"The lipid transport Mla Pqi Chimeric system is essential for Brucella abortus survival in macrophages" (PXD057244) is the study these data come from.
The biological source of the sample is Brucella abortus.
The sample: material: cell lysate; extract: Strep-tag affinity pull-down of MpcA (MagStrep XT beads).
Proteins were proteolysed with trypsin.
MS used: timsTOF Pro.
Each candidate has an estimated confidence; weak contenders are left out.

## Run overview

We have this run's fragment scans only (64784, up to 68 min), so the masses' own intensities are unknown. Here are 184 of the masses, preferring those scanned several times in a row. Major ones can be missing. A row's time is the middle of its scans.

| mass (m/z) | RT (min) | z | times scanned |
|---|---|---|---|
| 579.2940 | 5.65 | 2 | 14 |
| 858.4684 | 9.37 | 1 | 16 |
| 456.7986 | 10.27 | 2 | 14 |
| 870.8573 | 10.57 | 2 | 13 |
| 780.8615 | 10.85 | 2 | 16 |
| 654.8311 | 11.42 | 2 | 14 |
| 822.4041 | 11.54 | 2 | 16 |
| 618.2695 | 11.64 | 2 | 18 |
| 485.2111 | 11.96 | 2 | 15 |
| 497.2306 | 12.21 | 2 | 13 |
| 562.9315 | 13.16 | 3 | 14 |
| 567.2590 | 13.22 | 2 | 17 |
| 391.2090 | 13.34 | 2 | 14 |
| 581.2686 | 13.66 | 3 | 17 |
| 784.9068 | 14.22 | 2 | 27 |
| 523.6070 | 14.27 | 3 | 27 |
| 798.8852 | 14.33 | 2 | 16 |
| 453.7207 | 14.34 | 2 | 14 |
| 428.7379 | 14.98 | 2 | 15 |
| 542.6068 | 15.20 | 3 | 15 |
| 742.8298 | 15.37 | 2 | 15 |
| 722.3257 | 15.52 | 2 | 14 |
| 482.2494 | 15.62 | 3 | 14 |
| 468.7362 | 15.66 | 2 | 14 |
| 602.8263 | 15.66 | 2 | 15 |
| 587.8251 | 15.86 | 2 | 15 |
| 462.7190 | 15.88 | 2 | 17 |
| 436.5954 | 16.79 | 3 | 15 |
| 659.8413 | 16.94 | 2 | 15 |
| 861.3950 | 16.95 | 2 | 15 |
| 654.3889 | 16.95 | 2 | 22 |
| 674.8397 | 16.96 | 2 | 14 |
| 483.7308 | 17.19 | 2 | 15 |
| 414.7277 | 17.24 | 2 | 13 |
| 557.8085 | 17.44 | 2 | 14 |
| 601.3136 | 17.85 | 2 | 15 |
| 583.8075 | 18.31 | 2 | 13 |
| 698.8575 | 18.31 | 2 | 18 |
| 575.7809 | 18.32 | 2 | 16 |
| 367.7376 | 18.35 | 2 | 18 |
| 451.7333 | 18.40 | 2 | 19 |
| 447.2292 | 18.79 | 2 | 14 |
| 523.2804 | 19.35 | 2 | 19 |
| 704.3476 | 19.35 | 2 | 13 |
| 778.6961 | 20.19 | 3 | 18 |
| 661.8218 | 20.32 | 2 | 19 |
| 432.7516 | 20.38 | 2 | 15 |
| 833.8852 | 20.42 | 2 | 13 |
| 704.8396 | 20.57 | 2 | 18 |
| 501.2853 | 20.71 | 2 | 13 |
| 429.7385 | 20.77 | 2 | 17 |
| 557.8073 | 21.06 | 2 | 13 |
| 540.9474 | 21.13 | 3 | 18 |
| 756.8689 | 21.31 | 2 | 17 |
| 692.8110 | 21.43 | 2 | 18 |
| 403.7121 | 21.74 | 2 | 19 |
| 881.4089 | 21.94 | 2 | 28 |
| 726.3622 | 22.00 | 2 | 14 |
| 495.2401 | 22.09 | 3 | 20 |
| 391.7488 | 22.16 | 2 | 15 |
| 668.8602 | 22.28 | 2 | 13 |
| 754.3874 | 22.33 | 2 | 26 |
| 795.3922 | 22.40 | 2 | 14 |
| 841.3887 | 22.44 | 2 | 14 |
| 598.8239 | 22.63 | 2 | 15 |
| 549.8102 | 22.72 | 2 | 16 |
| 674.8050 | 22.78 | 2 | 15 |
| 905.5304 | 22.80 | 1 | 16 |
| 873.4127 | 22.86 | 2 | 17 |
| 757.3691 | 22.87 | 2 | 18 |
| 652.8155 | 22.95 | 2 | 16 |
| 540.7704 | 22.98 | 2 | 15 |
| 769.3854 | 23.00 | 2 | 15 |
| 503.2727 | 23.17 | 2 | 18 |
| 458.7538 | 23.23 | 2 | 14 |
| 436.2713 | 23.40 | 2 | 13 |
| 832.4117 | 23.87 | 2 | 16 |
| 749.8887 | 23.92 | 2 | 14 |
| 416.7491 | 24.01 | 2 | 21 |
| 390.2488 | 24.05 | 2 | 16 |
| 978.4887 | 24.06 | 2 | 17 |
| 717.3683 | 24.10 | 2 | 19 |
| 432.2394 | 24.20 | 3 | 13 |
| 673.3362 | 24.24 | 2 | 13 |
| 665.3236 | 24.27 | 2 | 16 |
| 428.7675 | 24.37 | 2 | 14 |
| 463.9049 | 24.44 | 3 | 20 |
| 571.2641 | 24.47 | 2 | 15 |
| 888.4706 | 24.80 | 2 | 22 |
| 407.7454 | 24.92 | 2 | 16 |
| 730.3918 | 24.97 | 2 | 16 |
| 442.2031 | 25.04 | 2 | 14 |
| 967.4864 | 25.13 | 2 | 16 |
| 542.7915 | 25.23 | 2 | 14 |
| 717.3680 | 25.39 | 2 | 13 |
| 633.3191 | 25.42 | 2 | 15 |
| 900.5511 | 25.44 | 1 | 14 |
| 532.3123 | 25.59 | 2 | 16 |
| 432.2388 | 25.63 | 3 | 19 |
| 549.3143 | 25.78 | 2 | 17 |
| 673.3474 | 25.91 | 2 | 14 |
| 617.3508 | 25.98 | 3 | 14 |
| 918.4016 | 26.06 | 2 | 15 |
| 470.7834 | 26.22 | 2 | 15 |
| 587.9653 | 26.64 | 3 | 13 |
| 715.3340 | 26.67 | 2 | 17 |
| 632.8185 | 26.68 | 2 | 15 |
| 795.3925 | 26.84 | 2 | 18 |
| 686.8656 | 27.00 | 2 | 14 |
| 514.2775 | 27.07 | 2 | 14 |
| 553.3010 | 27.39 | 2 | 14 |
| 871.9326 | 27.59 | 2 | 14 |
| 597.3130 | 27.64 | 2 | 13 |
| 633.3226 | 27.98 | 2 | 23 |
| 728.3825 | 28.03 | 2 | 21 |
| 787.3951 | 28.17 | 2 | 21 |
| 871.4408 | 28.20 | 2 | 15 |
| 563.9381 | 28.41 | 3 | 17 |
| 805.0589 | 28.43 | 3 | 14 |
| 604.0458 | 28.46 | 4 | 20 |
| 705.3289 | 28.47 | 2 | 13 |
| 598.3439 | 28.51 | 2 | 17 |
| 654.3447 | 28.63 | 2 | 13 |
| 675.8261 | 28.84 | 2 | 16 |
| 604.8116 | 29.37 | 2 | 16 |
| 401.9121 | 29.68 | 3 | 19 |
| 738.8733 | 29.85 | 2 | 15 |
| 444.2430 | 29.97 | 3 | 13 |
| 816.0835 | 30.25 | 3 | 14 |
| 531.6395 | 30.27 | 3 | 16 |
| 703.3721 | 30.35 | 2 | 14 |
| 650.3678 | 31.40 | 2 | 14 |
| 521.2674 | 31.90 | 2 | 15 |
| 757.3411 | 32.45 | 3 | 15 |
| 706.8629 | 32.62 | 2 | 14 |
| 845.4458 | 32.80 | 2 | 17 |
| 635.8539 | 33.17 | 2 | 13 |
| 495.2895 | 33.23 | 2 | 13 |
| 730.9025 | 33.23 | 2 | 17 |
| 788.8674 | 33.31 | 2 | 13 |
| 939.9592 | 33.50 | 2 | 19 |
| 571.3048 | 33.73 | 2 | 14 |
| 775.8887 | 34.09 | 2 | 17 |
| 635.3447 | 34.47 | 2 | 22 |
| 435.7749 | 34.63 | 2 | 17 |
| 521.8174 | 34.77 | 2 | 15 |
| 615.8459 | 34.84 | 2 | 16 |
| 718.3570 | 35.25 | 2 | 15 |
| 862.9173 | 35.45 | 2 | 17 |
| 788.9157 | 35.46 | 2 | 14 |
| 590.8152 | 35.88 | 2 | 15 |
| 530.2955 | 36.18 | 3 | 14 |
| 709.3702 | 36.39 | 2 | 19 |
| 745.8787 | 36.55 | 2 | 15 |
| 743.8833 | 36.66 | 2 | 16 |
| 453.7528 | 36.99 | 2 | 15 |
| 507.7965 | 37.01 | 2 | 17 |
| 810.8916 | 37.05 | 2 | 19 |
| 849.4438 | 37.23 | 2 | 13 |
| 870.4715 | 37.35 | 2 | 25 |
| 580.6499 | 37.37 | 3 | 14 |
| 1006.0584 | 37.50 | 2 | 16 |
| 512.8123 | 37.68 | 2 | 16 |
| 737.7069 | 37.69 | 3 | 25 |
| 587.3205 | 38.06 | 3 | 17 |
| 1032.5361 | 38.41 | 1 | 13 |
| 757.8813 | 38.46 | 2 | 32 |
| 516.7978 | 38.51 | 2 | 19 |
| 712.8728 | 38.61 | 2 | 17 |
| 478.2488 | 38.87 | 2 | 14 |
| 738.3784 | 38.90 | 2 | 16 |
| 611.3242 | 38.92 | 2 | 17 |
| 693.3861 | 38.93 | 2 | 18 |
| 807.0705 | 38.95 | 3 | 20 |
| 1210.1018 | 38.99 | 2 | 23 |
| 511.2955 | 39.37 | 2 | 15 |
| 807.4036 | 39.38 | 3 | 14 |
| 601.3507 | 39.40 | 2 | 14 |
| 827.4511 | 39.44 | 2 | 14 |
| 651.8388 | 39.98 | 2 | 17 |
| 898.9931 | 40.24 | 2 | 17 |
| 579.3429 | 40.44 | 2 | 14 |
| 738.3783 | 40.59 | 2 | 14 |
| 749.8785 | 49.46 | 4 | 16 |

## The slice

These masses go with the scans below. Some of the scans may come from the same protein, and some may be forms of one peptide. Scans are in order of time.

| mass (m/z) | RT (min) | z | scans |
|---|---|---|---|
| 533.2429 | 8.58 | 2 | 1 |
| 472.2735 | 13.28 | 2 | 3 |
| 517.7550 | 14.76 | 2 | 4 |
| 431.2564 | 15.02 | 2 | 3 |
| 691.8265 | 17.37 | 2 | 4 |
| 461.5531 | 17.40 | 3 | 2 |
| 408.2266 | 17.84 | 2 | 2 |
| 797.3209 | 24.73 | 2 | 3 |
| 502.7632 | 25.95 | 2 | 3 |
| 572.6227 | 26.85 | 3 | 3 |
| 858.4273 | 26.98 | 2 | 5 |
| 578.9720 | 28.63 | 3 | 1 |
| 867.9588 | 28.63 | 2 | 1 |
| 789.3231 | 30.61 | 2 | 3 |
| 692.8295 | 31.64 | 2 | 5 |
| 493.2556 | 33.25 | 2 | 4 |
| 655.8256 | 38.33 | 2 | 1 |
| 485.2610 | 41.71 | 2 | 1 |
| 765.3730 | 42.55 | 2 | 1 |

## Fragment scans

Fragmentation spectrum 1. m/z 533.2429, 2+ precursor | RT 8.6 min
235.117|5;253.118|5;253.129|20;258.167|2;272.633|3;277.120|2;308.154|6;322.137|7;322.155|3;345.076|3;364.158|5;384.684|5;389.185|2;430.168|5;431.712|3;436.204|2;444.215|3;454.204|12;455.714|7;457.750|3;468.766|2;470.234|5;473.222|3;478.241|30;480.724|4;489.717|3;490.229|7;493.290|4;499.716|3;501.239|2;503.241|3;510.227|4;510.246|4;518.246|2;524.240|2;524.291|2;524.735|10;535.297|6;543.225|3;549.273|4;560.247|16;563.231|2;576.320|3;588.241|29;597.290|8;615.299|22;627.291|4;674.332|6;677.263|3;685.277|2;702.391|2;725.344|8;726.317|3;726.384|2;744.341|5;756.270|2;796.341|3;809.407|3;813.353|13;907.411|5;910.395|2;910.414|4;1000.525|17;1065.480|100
Peptide candidates:
  SAYEHPQPH (0.99)
What each peak is: 1065.480 precursor, 478.241 y4, 588.241 b5, 615.299 y5, 253.129 y2, 560.247 a5, 813.353 b7, 454.204 y7^2, 524.735 precursor-NH3^2, 322.137 b3, 455.714 b8^2, 308.154 y5^2, 364.158 y3-NH3, 907.411 y7, 235.117 y2-H2O, 744.341 y6, 910.414 b8, 480.724 y8-H2O^2, 489.717 y8^2, 796.341 b7-NH3, 524.240 precursor-H2O^2

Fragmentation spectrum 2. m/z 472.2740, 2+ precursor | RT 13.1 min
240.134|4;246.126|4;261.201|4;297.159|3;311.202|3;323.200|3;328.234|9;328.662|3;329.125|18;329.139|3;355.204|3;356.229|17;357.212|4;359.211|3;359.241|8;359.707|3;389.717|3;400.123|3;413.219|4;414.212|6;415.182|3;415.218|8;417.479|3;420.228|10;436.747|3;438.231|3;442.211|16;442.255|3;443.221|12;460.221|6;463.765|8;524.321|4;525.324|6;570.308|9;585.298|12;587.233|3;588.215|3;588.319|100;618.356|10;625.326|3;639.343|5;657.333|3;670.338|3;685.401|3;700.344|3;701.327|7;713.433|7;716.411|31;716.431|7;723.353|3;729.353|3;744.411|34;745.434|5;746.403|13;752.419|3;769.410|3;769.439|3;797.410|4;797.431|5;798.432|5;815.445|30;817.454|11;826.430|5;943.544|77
Peptide candidates:
  KAGVPAC(cam)LK (0.99)
What each peak is: 588.319 y5, 943.544 precursor, 744.411 y7, 815.445 y8, 356.229 b4, 442.211 int. PAC(cam)L, 420.228 y3, 328.234 a4, 463.765 precursor-NH3^2, 797.431 b8, 240.134 b3-NH3, 524.321 b6, 769.439 a8

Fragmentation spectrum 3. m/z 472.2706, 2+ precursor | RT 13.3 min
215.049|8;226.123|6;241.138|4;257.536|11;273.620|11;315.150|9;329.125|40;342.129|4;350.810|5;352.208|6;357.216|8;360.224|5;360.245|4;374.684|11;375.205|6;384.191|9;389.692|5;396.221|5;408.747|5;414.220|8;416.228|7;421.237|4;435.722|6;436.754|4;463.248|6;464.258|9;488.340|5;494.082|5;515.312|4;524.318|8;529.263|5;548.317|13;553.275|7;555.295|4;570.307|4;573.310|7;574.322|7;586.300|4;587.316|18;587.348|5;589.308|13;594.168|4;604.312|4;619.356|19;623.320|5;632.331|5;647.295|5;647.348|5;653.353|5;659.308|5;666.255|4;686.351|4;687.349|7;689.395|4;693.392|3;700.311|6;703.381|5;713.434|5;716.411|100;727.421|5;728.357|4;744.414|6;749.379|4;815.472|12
Peptide candidates:
  AGVPAC(cam)LKK (0.90)
What each peak is: 716.411 y6, 329.125 int. PAC(cam), 619.356 y5, 548.317 y4, 815.472 y7, 396.221 b5, 570.307 int. PAC(cam)LK, 436.754 y8^2

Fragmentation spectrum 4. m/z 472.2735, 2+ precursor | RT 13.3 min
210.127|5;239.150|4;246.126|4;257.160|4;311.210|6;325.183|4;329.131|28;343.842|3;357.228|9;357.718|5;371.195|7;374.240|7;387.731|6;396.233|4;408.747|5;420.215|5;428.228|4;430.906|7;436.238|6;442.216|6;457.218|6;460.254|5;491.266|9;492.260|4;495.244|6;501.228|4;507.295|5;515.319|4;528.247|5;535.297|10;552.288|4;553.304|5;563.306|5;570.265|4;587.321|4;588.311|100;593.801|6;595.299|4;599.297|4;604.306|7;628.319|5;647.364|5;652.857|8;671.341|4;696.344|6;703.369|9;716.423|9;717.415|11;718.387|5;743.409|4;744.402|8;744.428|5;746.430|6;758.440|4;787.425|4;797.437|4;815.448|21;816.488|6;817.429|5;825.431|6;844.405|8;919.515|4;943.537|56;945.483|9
The same precursor as scan 2 and at about the same time. The peaks in common include scan 2's b8, y5, y7 and y8.
Peptide candidates:
  KAGVPAC(cam)LK (0.99)
What each peak is: 588.311 y5, 943.537 precursor, 815.448 y8, 491.266 y4, 744.402 y7, 507.295 b6-NH3, 797.437 b8, 239.150 b3-H2O, 257.160 b3

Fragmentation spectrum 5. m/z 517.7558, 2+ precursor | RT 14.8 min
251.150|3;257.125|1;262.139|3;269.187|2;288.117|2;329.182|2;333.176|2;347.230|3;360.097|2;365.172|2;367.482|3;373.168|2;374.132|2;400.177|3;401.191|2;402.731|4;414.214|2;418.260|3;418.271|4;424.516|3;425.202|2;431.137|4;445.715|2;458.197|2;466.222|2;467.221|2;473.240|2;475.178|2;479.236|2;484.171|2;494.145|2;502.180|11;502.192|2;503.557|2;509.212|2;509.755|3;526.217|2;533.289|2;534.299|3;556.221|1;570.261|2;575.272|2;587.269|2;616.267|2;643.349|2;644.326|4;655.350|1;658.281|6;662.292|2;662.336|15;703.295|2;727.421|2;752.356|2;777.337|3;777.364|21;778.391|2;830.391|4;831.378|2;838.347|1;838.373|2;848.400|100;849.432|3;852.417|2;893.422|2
Peptide candidates:
  SVADEDALSK (0.99)
What each peak is: 848.400 y8, 777.364 y7, 662.336 y6, 644.326 y6-H2O, 418.271 y4, 830.391 y8-H2O, 347.230 y3, 373.168 b4, 533.289 y5, 831.378 y8-NH3

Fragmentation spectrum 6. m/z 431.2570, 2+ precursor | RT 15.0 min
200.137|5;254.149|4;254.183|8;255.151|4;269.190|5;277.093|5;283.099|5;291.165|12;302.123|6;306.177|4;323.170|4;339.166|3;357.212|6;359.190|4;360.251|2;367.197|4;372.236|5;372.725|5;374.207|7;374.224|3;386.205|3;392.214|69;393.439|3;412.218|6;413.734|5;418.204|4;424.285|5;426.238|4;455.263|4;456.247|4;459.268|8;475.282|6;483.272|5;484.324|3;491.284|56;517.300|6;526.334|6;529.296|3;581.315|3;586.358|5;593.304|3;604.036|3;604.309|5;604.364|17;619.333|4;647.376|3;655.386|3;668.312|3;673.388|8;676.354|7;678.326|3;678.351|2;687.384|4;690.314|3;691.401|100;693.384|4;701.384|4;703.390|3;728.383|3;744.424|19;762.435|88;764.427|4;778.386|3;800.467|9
Peptide candidates:
  VASLVTGSK (0.99)
What each peak is: 691.401 y7, 762.435 y8, 392.214 y4, 491.284 y5, 744.424 y8-H2O, 604.364 y6, 291.165 y3, 673.388 y7-H2O, 374.207 y4-H2O, 586.358 y6-H2O

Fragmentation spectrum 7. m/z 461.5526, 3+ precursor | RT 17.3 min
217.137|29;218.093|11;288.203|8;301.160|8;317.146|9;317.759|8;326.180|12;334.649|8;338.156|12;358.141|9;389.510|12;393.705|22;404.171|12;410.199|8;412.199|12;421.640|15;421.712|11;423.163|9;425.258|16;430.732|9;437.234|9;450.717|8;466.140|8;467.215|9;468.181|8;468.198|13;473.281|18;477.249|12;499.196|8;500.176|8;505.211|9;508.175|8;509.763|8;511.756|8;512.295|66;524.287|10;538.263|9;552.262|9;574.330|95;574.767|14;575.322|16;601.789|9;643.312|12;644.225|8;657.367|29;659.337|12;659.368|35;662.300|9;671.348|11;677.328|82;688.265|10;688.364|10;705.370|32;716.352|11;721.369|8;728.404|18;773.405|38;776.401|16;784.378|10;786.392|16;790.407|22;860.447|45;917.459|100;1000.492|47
Peptide candidates:
  YGSGTGSNFSHLR (0.99)
What each peak is: 917.459 y8, 512.295 y4, 1000.492 y9-H2O, 860.447 y7, 773.405 y6, 659.368 y5, 425.258 y3, 421.712 y7-H2O^2, 505.211 b6-H2O, 538.263 y10^2, 601.789 y12-NH3^2, 288.203 y2, 509.763 y9^2, 450.717 y8-NH3^2

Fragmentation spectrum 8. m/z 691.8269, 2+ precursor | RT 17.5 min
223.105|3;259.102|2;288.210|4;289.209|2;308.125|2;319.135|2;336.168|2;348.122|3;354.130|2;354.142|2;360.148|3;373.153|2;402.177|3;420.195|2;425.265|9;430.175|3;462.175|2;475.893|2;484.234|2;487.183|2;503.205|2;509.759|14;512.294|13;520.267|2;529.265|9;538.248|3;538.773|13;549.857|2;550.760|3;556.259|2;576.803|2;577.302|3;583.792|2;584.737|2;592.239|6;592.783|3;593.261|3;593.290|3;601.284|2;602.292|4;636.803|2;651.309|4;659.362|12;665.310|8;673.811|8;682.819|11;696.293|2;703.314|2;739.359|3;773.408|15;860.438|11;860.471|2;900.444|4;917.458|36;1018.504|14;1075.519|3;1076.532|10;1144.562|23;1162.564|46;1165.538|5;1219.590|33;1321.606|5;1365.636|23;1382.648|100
Same neutral mass as scan 7, in a different charge state and at about the same time. Recurring here: scan 7's y3, y4, y5, y6, y7, y8 and y9^2.
Peptide candidates:
  YGSGTGSNFSHLR (0.99)
What each peak is: 1382.648 precursor, 1162.564 y11, 917.458 y8, 1219.590 y12, 1144.562 y11-H2O, 773.408 y6, 509.759 y9^2, 1018.504 y9, 512.294 y4, 659.362 y5, 682.819 precursor-H2O^2, 860.438 y7, 529.265 y10-H2O^2, 425.265 y3, 592.239 b7-H2O, 900.444 y8-NH3, 1075.519 y10, 601.284 y12-H2O^2, 308.125 b3

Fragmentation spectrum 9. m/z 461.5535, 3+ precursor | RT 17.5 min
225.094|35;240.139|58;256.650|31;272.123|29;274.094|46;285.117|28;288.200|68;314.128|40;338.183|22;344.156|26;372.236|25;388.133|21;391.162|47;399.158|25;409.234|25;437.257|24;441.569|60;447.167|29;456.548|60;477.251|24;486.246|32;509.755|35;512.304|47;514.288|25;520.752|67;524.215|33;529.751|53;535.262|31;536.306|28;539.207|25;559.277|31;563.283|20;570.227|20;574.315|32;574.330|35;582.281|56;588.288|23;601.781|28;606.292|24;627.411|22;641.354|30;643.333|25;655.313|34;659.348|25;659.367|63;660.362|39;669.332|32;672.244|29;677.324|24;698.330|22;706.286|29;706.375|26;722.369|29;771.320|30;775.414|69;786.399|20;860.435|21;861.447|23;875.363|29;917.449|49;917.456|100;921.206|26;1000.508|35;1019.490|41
Same neutral mass as scan 8, at another charge and at about the same time. The peaks in common include scan 8's y5, y7, y8 and y9^2.
Peptide candidates:
  YGSGTGSNFSHLR (0.99)
What each peak is: 917.456 y8, 288.200 y2, 659.367 y5, 529.751 y10-NH3^2, 509.755 y9^2, 256.650 y4^2, 641.354 y5-H2O, 601.781 y12-NH3^2, 338.183 int. SHL, 860.435 y7

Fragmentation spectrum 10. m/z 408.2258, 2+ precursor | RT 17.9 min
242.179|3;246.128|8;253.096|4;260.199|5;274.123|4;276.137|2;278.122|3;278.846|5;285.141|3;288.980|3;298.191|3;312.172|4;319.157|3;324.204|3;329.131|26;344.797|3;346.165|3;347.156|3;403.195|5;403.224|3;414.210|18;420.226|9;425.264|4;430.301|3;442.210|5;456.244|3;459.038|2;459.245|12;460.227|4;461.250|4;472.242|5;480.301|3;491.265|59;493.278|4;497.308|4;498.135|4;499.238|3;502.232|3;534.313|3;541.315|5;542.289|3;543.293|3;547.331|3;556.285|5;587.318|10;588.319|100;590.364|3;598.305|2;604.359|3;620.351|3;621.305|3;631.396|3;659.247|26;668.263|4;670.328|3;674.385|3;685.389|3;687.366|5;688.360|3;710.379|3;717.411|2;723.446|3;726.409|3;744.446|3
Against scan 3, the neutral mass is about 128.09 Da lighter. Moved by the same mass: that scan's y4 to 420.226 (y3 here), y5 to 491.265 (y4 here), y6 to 588.319 (y5 here).
Peptide candidates:
  AGVPAC(cam)LK (0.98)
What each peak is: 588.319 y5, 491.265 y4, 329.131 int. PAC(cam), 420.226 y3, 403.195 y3-NH3, 442.210 int. PAC(cam)L, 260.199 y2

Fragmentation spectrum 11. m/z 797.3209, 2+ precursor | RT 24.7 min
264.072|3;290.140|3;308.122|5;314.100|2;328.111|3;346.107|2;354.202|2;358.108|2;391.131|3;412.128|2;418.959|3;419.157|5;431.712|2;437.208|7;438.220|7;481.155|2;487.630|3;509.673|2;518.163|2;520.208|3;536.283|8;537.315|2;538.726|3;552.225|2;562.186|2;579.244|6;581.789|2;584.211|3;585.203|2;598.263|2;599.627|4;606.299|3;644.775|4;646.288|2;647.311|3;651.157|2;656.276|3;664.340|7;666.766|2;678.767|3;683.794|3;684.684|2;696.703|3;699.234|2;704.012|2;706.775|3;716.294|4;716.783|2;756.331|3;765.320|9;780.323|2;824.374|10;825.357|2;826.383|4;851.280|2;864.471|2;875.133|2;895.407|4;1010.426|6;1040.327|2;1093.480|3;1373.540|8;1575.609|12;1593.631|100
Peptide candidates:
  YGSEM(ox)DAC(cam)QVFDR (0.99)
What each peak is: 1593.631 precursor, 824.374 y6, 765.320 precursor-CH4SO^2, 536.283 y4, 1373.540 y11, 437.208 y3, 664.340 y5, 1010.426 y8, 579.244 y9^2, 308.122 b3, 419.157 b4-H2O, 895.407 y7, 647.311 y5-NH3, 584.211 b5, 706.775 y12-H2O^2, 290.140 y2, 678.767 y11-NH3^2, 699.234 b6, 1040.327 b9-H2O

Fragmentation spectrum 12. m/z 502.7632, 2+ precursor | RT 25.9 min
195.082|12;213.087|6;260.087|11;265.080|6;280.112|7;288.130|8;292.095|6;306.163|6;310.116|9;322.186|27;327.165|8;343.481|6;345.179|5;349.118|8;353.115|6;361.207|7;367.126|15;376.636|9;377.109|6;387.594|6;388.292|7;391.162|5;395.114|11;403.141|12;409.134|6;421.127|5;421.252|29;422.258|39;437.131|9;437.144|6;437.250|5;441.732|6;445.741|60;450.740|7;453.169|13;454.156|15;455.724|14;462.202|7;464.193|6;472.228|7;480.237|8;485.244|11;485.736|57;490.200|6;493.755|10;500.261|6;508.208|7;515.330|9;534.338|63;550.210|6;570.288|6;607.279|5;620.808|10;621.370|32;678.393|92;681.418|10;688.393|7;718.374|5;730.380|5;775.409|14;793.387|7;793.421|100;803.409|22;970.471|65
Peptide candidates:
  NPDGSIVFR (0.99)
What each peak is: 793.421 y7, 678.393 y6, 534.338 y4, 445.741 y8^2, 621.370 y5, 421.252 y3, 322.186 y2, 367.126 b4-NH3, 454.156 b5-NH3, 775.409 y7-H2O, 453.169 b5-H2O, 260.087 int. DGS, 493.755 precursor-H2O^2, 213.087 int. PD

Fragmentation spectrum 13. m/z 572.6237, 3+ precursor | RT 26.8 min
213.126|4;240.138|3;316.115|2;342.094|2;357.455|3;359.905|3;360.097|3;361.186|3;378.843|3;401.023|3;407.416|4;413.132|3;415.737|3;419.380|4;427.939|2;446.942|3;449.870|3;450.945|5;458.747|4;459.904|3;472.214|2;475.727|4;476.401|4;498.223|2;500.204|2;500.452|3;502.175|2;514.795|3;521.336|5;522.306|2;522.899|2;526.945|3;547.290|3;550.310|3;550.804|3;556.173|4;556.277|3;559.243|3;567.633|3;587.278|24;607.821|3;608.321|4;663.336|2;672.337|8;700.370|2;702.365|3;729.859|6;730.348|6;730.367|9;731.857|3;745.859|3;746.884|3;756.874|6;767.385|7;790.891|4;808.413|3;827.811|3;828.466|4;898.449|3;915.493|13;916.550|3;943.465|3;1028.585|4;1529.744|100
Peptide candidates:
  SVADEDALSKLPEGER (0.99)
What each peak is: 1529.744 y14, 587.278 y5, 915.493 y8, 730.367 y13^2 iso1, 672.337 y12^2, 756.874 y14-NH3^2, 729.859 y13^2, 828.466 y7, 608.321 y11^2 iso1, 1028.585 y9, 898.449 y8-NH3, 514.795 y9^2, 361.186 y3, 607.821 y11^2, 240.138 b3-H2O, 556.277 b11-H2O^2, 550.310 y10^2, 663.336 y12-H2O^2, 316.115 int. ADE, 700.370 y6, 472.214 y4-H2O

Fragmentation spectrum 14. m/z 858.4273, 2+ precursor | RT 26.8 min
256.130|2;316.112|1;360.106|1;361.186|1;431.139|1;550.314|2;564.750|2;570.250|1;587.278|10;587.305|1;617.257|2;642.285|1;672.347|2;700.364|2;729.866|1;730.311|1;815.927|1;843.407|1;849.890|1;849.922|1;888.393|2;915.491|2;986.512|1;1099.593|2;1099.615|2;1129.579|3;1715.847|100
The same neutral mass as scan 13, in a different charge state and at about the same time. Recurring here: scan 13's y3, y5, y6, y8, y10^2, y12^2 and y13^2.
Peptide candidates:
  SVADEDALSKLPEGER (0.99)
What each peak is: 1715.847 precursor, 587.278 y5, 1129.579 b11, 915.491 y8, 672.347 y12^2, 888.393 b9, 700.364 y6, 550.314 y10^2, 1099.615 y10, 361.186 y3, 849.922 precursor-NH3^2, 729.866 y13^2, 570.250 y5-NH3

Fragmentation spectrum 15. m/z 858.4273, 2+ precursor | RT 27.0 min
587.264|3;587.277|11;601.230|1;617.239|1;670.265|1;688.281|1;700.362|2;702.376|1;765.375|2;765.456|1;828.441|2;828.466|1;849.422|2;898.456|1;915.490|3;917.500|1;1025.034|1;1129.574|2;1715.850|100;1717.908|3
The same precursor as scan 14 and at about the same time. Recurring here: that scan's b11, y5, y6 and y8.
Peptide candidates:
  SVADEDALSKLPEGER (0.90)
What each peak is: 1715.850 precursor, 587.277 y5, 915.490 y8, 700.362 y6, 849.422 precursor-H2O^2, 1129.574 b11, 765.375 y14^2, 617.239 b6, 670.265 b7-H2O, 688.281 b7, 828.466 y7, 898.456 y8-NH3

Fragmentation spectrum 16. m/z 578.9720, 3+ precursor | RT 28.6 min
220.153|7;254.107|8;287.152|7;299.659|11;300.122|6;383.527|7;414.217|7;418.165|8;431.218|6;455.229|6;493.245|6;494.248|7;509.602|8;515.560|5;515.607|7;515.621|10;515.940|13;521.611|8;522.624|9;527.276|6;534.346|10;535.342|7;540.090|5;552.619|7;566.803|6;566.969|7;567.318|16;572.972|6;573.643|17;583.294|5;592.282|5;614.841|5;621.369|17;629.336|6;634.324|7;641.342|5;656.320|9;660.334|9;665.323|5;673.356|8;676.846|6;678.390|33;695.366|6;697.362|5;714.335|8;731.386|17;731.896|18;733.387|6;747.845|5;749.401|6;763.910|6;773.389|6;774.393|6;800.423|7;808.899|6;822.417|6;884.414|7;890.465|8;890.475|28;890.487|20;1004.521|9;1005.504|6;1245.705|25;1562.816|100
Against scan 12, this peptide measures about 730.38 Da heavier. The peaks in common include that scan's y4, y5 and y6.
Peptide candidates:
  TATSEIKNPDGSIVFR (0.99)
What each peak is: 1562.816 y14, 678.390 y6, 890.475 y8, 1245.705 y11, 621.369 y5, 731.386 b7, 534.346 y4, 1004.521 y9, 521.611 y14^3, 414.217 b8-H2O^2, 494.248 y9-NH3^2, 572.972 precursor-H2O^3, 566.803 y10^2, 773.389 y14-NH3^2, 592.282 b12-H2O^2, 614.841 y11-NH3^2

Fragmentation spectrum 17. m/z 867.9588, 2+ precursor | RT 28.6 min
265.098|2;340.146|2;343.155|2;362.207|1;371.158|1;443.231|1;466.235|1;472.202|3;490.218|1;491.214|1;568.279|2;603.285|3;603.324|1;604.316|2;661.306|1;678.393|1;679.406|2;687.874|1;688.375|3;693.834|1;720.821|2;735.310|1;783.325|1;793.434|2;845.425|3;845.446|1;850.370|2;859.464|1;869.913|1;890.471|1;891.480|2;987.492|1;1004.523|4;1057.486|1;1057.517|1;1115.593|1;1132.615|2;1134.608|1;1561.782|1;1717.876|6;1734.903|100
The same neutral mass as scan 16, in a different charge state and at about the same time. The peaks in common include that scan's y6, y8 and y9.
Peptide candidates:
  TATSEIKNPDGSIVFR (0.90)
What each peak is: 1734.903 precursor, 1004.523 y9, 472.202 b5-H2O, 1132.615 y10, 793.434 y7, 343.155 b4-H2O, 845.446 b8, 490.218 b5, 687.874 y12^2, 890.471 y8, 987.492 y9-NH3, 678.393 y6, 1115.593 y10-NH3, 1057.517 b10

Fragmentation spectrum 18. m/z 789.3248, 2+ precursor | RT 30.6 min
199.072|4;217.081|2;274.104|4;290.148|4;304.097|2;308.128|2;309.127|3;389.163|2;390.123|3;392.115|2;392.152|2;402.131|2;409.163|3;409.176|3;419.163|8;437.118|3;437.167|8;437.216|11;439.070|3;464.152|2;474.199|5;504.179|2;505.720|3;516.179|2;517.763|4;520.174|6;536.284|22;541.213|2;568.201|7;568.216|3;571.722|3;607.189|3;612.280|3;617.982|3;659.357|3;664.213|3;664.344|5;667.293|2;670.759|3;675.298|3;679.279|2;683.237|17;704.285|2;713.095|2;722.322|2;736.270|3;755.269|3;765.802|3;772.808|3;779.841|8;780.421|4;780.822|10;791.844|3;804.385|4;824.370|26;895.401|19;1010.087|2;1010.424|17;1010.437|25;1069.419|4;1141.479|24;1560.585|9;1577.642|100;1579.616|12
Relative to scan 11, the neutral mass is about 15.99 Da lighter. Shared peaks include that scan's b3, y2, y3, y4, y5, y6, y7 and y8. Moved by the same mass: that scan's b6 to 683.237.
Peptide candidates:
  YGSEMDAC(cam)QVFDR (0.99)
What each peak is: 1577.642 precursor, 824.370 y6, 1010.437 y8, 1141.479 y9, 536.284 y4, 895.401 y7, 683.237 b6, 437.216 y3, 780.822 precursor-NH3^2, 419.163 b4-H2O, 437.167 b4, 568.201 b5, 664.344 y5, 290.148 y2, 274.104 int. GSE, 199.072 int. SE-H2O, 670.759 y11-NH3^2, 505.720 y8^2, 736.270 b7-H2O, 679.279 y11^2, 217.081 int. SE, 308.128 b3

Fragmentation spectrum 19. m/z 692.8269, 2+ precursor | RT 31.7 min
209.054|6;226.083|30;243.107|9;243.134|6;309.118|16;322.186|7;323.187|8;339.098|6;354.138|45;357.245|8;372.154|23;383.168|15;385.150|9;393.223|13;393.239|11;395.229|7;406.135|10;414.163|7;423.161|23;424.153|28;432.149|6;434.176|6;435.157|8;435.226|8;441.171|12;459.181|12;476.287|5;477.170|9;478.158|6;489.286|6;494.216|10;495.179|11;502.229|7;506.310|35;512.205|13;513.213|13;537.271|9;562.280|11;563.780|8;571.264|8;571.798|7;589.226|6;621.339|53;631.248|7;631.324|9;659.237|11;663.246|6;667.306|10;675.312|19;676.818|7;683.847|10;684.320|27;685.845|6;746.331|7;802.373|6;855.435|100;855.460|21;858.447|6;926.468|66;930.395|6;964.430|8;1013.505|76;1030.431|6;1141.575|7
Peptide candidates:
  ENQSAYADIAFR (0.99)
What each peak is: 855.435 y7, 1013.505 y9, 926.468 y8, 621.339 y5, 354.138 b3-H2O, 506.310 y4, 226.083 b2-H2O, 684.320 precursor-NH3^2, 372.154 b3, 512.205 b5-H2O, 393.223 y3, 459.181 b4, 441.171 b4-H2O, 562.280 y10-H2O^2, 243.107 int. NQ, 1141.575 y10, 322.186 y2, 489.286 y4-NH3

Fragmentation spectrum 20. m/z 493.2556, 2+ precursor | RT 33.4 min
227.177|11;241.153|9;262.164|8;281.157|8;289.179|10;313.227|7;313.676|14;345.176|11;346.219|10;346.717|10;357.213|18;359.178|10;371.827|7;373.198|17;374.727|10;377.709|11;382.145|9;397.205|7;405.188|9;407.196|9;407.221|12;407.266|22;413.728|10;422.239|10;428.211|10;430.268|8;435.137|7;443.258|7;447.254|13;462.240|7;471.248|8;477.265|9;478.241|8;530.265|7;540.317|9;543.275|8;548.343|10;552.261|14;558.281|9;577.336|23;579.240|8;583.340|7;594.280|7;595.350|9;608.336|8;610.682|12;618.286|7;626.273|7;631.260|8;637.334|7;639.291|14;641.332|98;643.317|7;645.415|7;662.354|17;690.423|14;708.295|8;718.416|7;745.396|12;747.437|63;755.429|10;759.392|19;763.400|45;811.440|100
Peptide candidates:
  SSGLM(ox)SFLK (0.99)
What each peak is: 811.440 y7, 641.332 y5, 747.437 y7-CH4SO, 577.336 y5-CH4SO, 407.266 y3, 377.709 y6^2, 345.176 b4, 428.211 b5-CH4SO, 382.145 int. M(ox)SF, 477.265 y4-NH3, 579.240 b6, 708.295 b7-H2O

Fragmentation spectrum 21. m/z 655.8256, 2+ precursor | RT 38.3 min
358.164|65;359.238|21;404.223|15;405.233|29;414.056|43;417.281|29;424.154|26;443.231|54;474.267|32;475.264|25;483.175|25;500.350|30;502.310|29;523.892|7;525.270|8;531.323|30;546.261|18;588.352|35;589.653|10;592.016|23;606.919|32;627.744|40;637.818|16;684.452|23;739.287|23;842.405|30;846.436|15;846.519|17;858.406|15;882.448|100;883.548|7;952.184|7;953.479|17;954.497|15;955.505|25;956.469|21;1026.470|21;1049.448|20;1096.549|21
Peptide candidates:
  DELAYMLATQR (0.99)
What each peak is: 882.448 y7, 358.164 b3, 588.352 y5, 475.264 y4, 953.479 y8, 404.223 y3, 525.270 y9-NH3^2

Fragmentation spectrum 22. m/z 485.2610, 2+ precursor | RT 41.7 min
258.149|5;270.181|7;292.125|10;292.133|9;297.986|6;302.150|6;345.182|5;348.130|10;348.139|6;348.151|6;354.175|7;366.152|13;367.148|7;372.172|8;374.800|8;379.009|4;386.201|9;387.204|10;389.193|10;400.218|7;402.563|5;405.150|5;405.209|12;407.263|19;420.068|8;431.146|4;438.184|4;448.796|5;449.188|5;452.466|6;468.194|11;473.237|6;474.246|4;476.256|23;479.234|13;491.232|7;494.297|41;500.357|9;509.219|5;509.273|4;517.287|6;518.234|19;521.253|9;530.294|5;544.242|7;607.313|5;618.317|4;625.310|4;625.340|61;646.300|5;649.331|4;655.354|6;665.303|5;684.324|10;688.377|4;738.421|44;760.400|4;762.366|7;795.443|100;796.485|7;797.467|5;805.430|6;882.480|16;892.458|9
Against scan 20, this peptide measures about 15.99 Da lighter. The peaks in common include scan 20's b4 and y3. Moved by the same mass: scan 20's y5 to 625.340, y7 to 795.443.
Peptide candidates:
  SSGLMSFLK (0.99)
What each peak is: 795.443 y7, 625.340 y5, 738.421 y6, 494.297 y4, 476.256 precursor-H2O^2, 407.263 y3, 882.480 y8, 479.234 int. LMSF, 345.182 b4

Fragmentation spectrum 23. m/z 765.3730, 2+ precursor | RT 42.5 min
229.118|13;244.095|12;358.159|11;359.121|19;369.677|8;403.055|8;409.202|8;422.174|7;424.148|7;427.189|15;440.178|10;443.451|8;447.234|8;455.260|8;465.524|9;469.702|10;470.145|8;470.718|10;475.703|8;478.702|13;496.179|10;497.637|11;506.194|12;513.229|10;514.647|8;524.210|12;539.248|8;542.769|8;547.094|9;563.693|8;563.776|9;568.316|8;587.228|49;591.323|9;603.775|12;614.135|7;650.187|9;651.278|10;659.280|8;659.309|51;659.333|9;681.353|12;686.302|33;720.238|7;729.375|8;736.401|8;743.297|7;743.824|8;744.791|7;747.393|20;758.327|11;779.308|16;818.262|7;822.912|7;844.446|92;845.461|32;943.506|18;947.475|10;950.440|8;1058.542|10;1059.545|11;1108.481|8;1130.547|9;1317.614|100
Peptide candidates:
  VEENDVPSWLWR (0.99)
What each peak is: 844.446 y6, 587.228 b5, 686.302 b6, 747.393 y5, 359.121 int. END, 943.506 y7, 229.118 b2, 1059.545 y8 iso1, 358.159 b3, 1058.542 y8, 729.375 y5-H2O

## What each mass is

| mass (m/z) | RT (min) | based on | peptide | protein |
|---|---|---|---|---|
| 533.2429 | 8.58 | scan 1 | SAYEHPQPH | Vitamin B12-dependent ribonucleotide reductase (Q57D87) |
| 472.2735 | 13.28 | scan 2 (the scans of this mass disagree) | KAGVPAC(cam)LK | Vitamin B12-dependent ribonucleotide reductase (Q57D87) |
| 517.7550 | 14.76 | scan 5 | SVADEDALSK | Vitamin B12-dependent ribonucleotide reductase (Q57D87) |
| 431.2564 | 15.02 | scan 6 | VASLVTGSK | Vitamin B12-dependent ribonucleotide reductase (Q57D87) |
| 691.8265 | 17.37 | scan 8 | YGSGTGSNFSHLR | Vitamin B12-dependent ribonucleotide reductase (Q57D87) |
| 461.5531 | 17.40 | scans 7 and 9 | YGSGTGSNFSHLR | Vitamin B12-dependent ribonucleotide reductase (Q57D87) |
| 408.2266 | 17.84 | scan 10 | AGVPAC(cam)LK | Vitamin B12-dependent ribonucleotide reductase (Q57D87) |
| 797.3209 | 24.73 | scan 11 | YGSEM(ox)DAC(cam)QVFDR | Vitamin B12-dependent ribonucleotide reductase (Q57D87) |
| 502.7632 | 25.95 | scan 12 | NPDGSIVFR | Vitamin B12-dependent ribonucleotide reductase (Q57D87) |
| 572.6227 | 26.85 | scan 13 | SVADEDALSKLPEGER | Vitamin B12-dependent ribonucleotide reductase (Q57D87) |
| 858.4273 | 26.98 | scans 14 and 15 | SVADEDALSKLPEGER | Vitamin B12-dependent ribonucleotide reductase (Q57D87) |
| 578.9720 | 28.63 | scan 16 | TATSEIKNPDGSIVFR | Vitamin B12-dependent ribonucleotide reductase (Q57D87) |
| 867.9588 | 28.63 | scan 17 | TATSEIKNPDGSIVFR | Vitamin B12-dependent ribonucleotide reductase (Q57D87) |
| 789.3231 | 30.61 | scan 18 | YGSEMDAC(cam)QVFDR | Vitamin B12-dependent ribonucleotide reductase (Q57D87) |
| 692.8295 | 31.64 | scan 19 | ENQSAYADIAFR | Vitamin B12-dependent ribonucleotide reductase (Q57D87) |
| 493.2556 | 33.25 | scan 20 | SSGLM(ox)SFLK | Vitamin B12-dependent ribonucleotide reductase (Q57D87) |
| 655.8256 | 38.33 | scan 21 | DELAYMLATQR | Vitamin B12-dependent ribonucleotide reductase (Q57D87) |
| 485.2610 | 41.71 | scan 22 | SSGLMSFLK | Vitamin B12-dependent ribonucleotide reductase (Q57D87) |
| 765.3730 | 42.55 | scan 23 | VEENDVPSWLWR | Vitamin B12-dependent ribonucleotide reductase (Q57D87) |

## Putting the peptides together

- Scans 1, 2, 3, 4, 5, 6, 7, 8, 9, 10, 11, 12, 13, 14, 15, 16, 17, 18, 19, 20, 21, 22 and 23: 15 peptides of Vitamin B12-dependent ribonucleotide reductase (BruAb1_1048, Q57D87). These scans cover residues 13-40, 65-115, 141-151, 192-200, 230-242, 254-262 and 307-315 of its 1260 residues.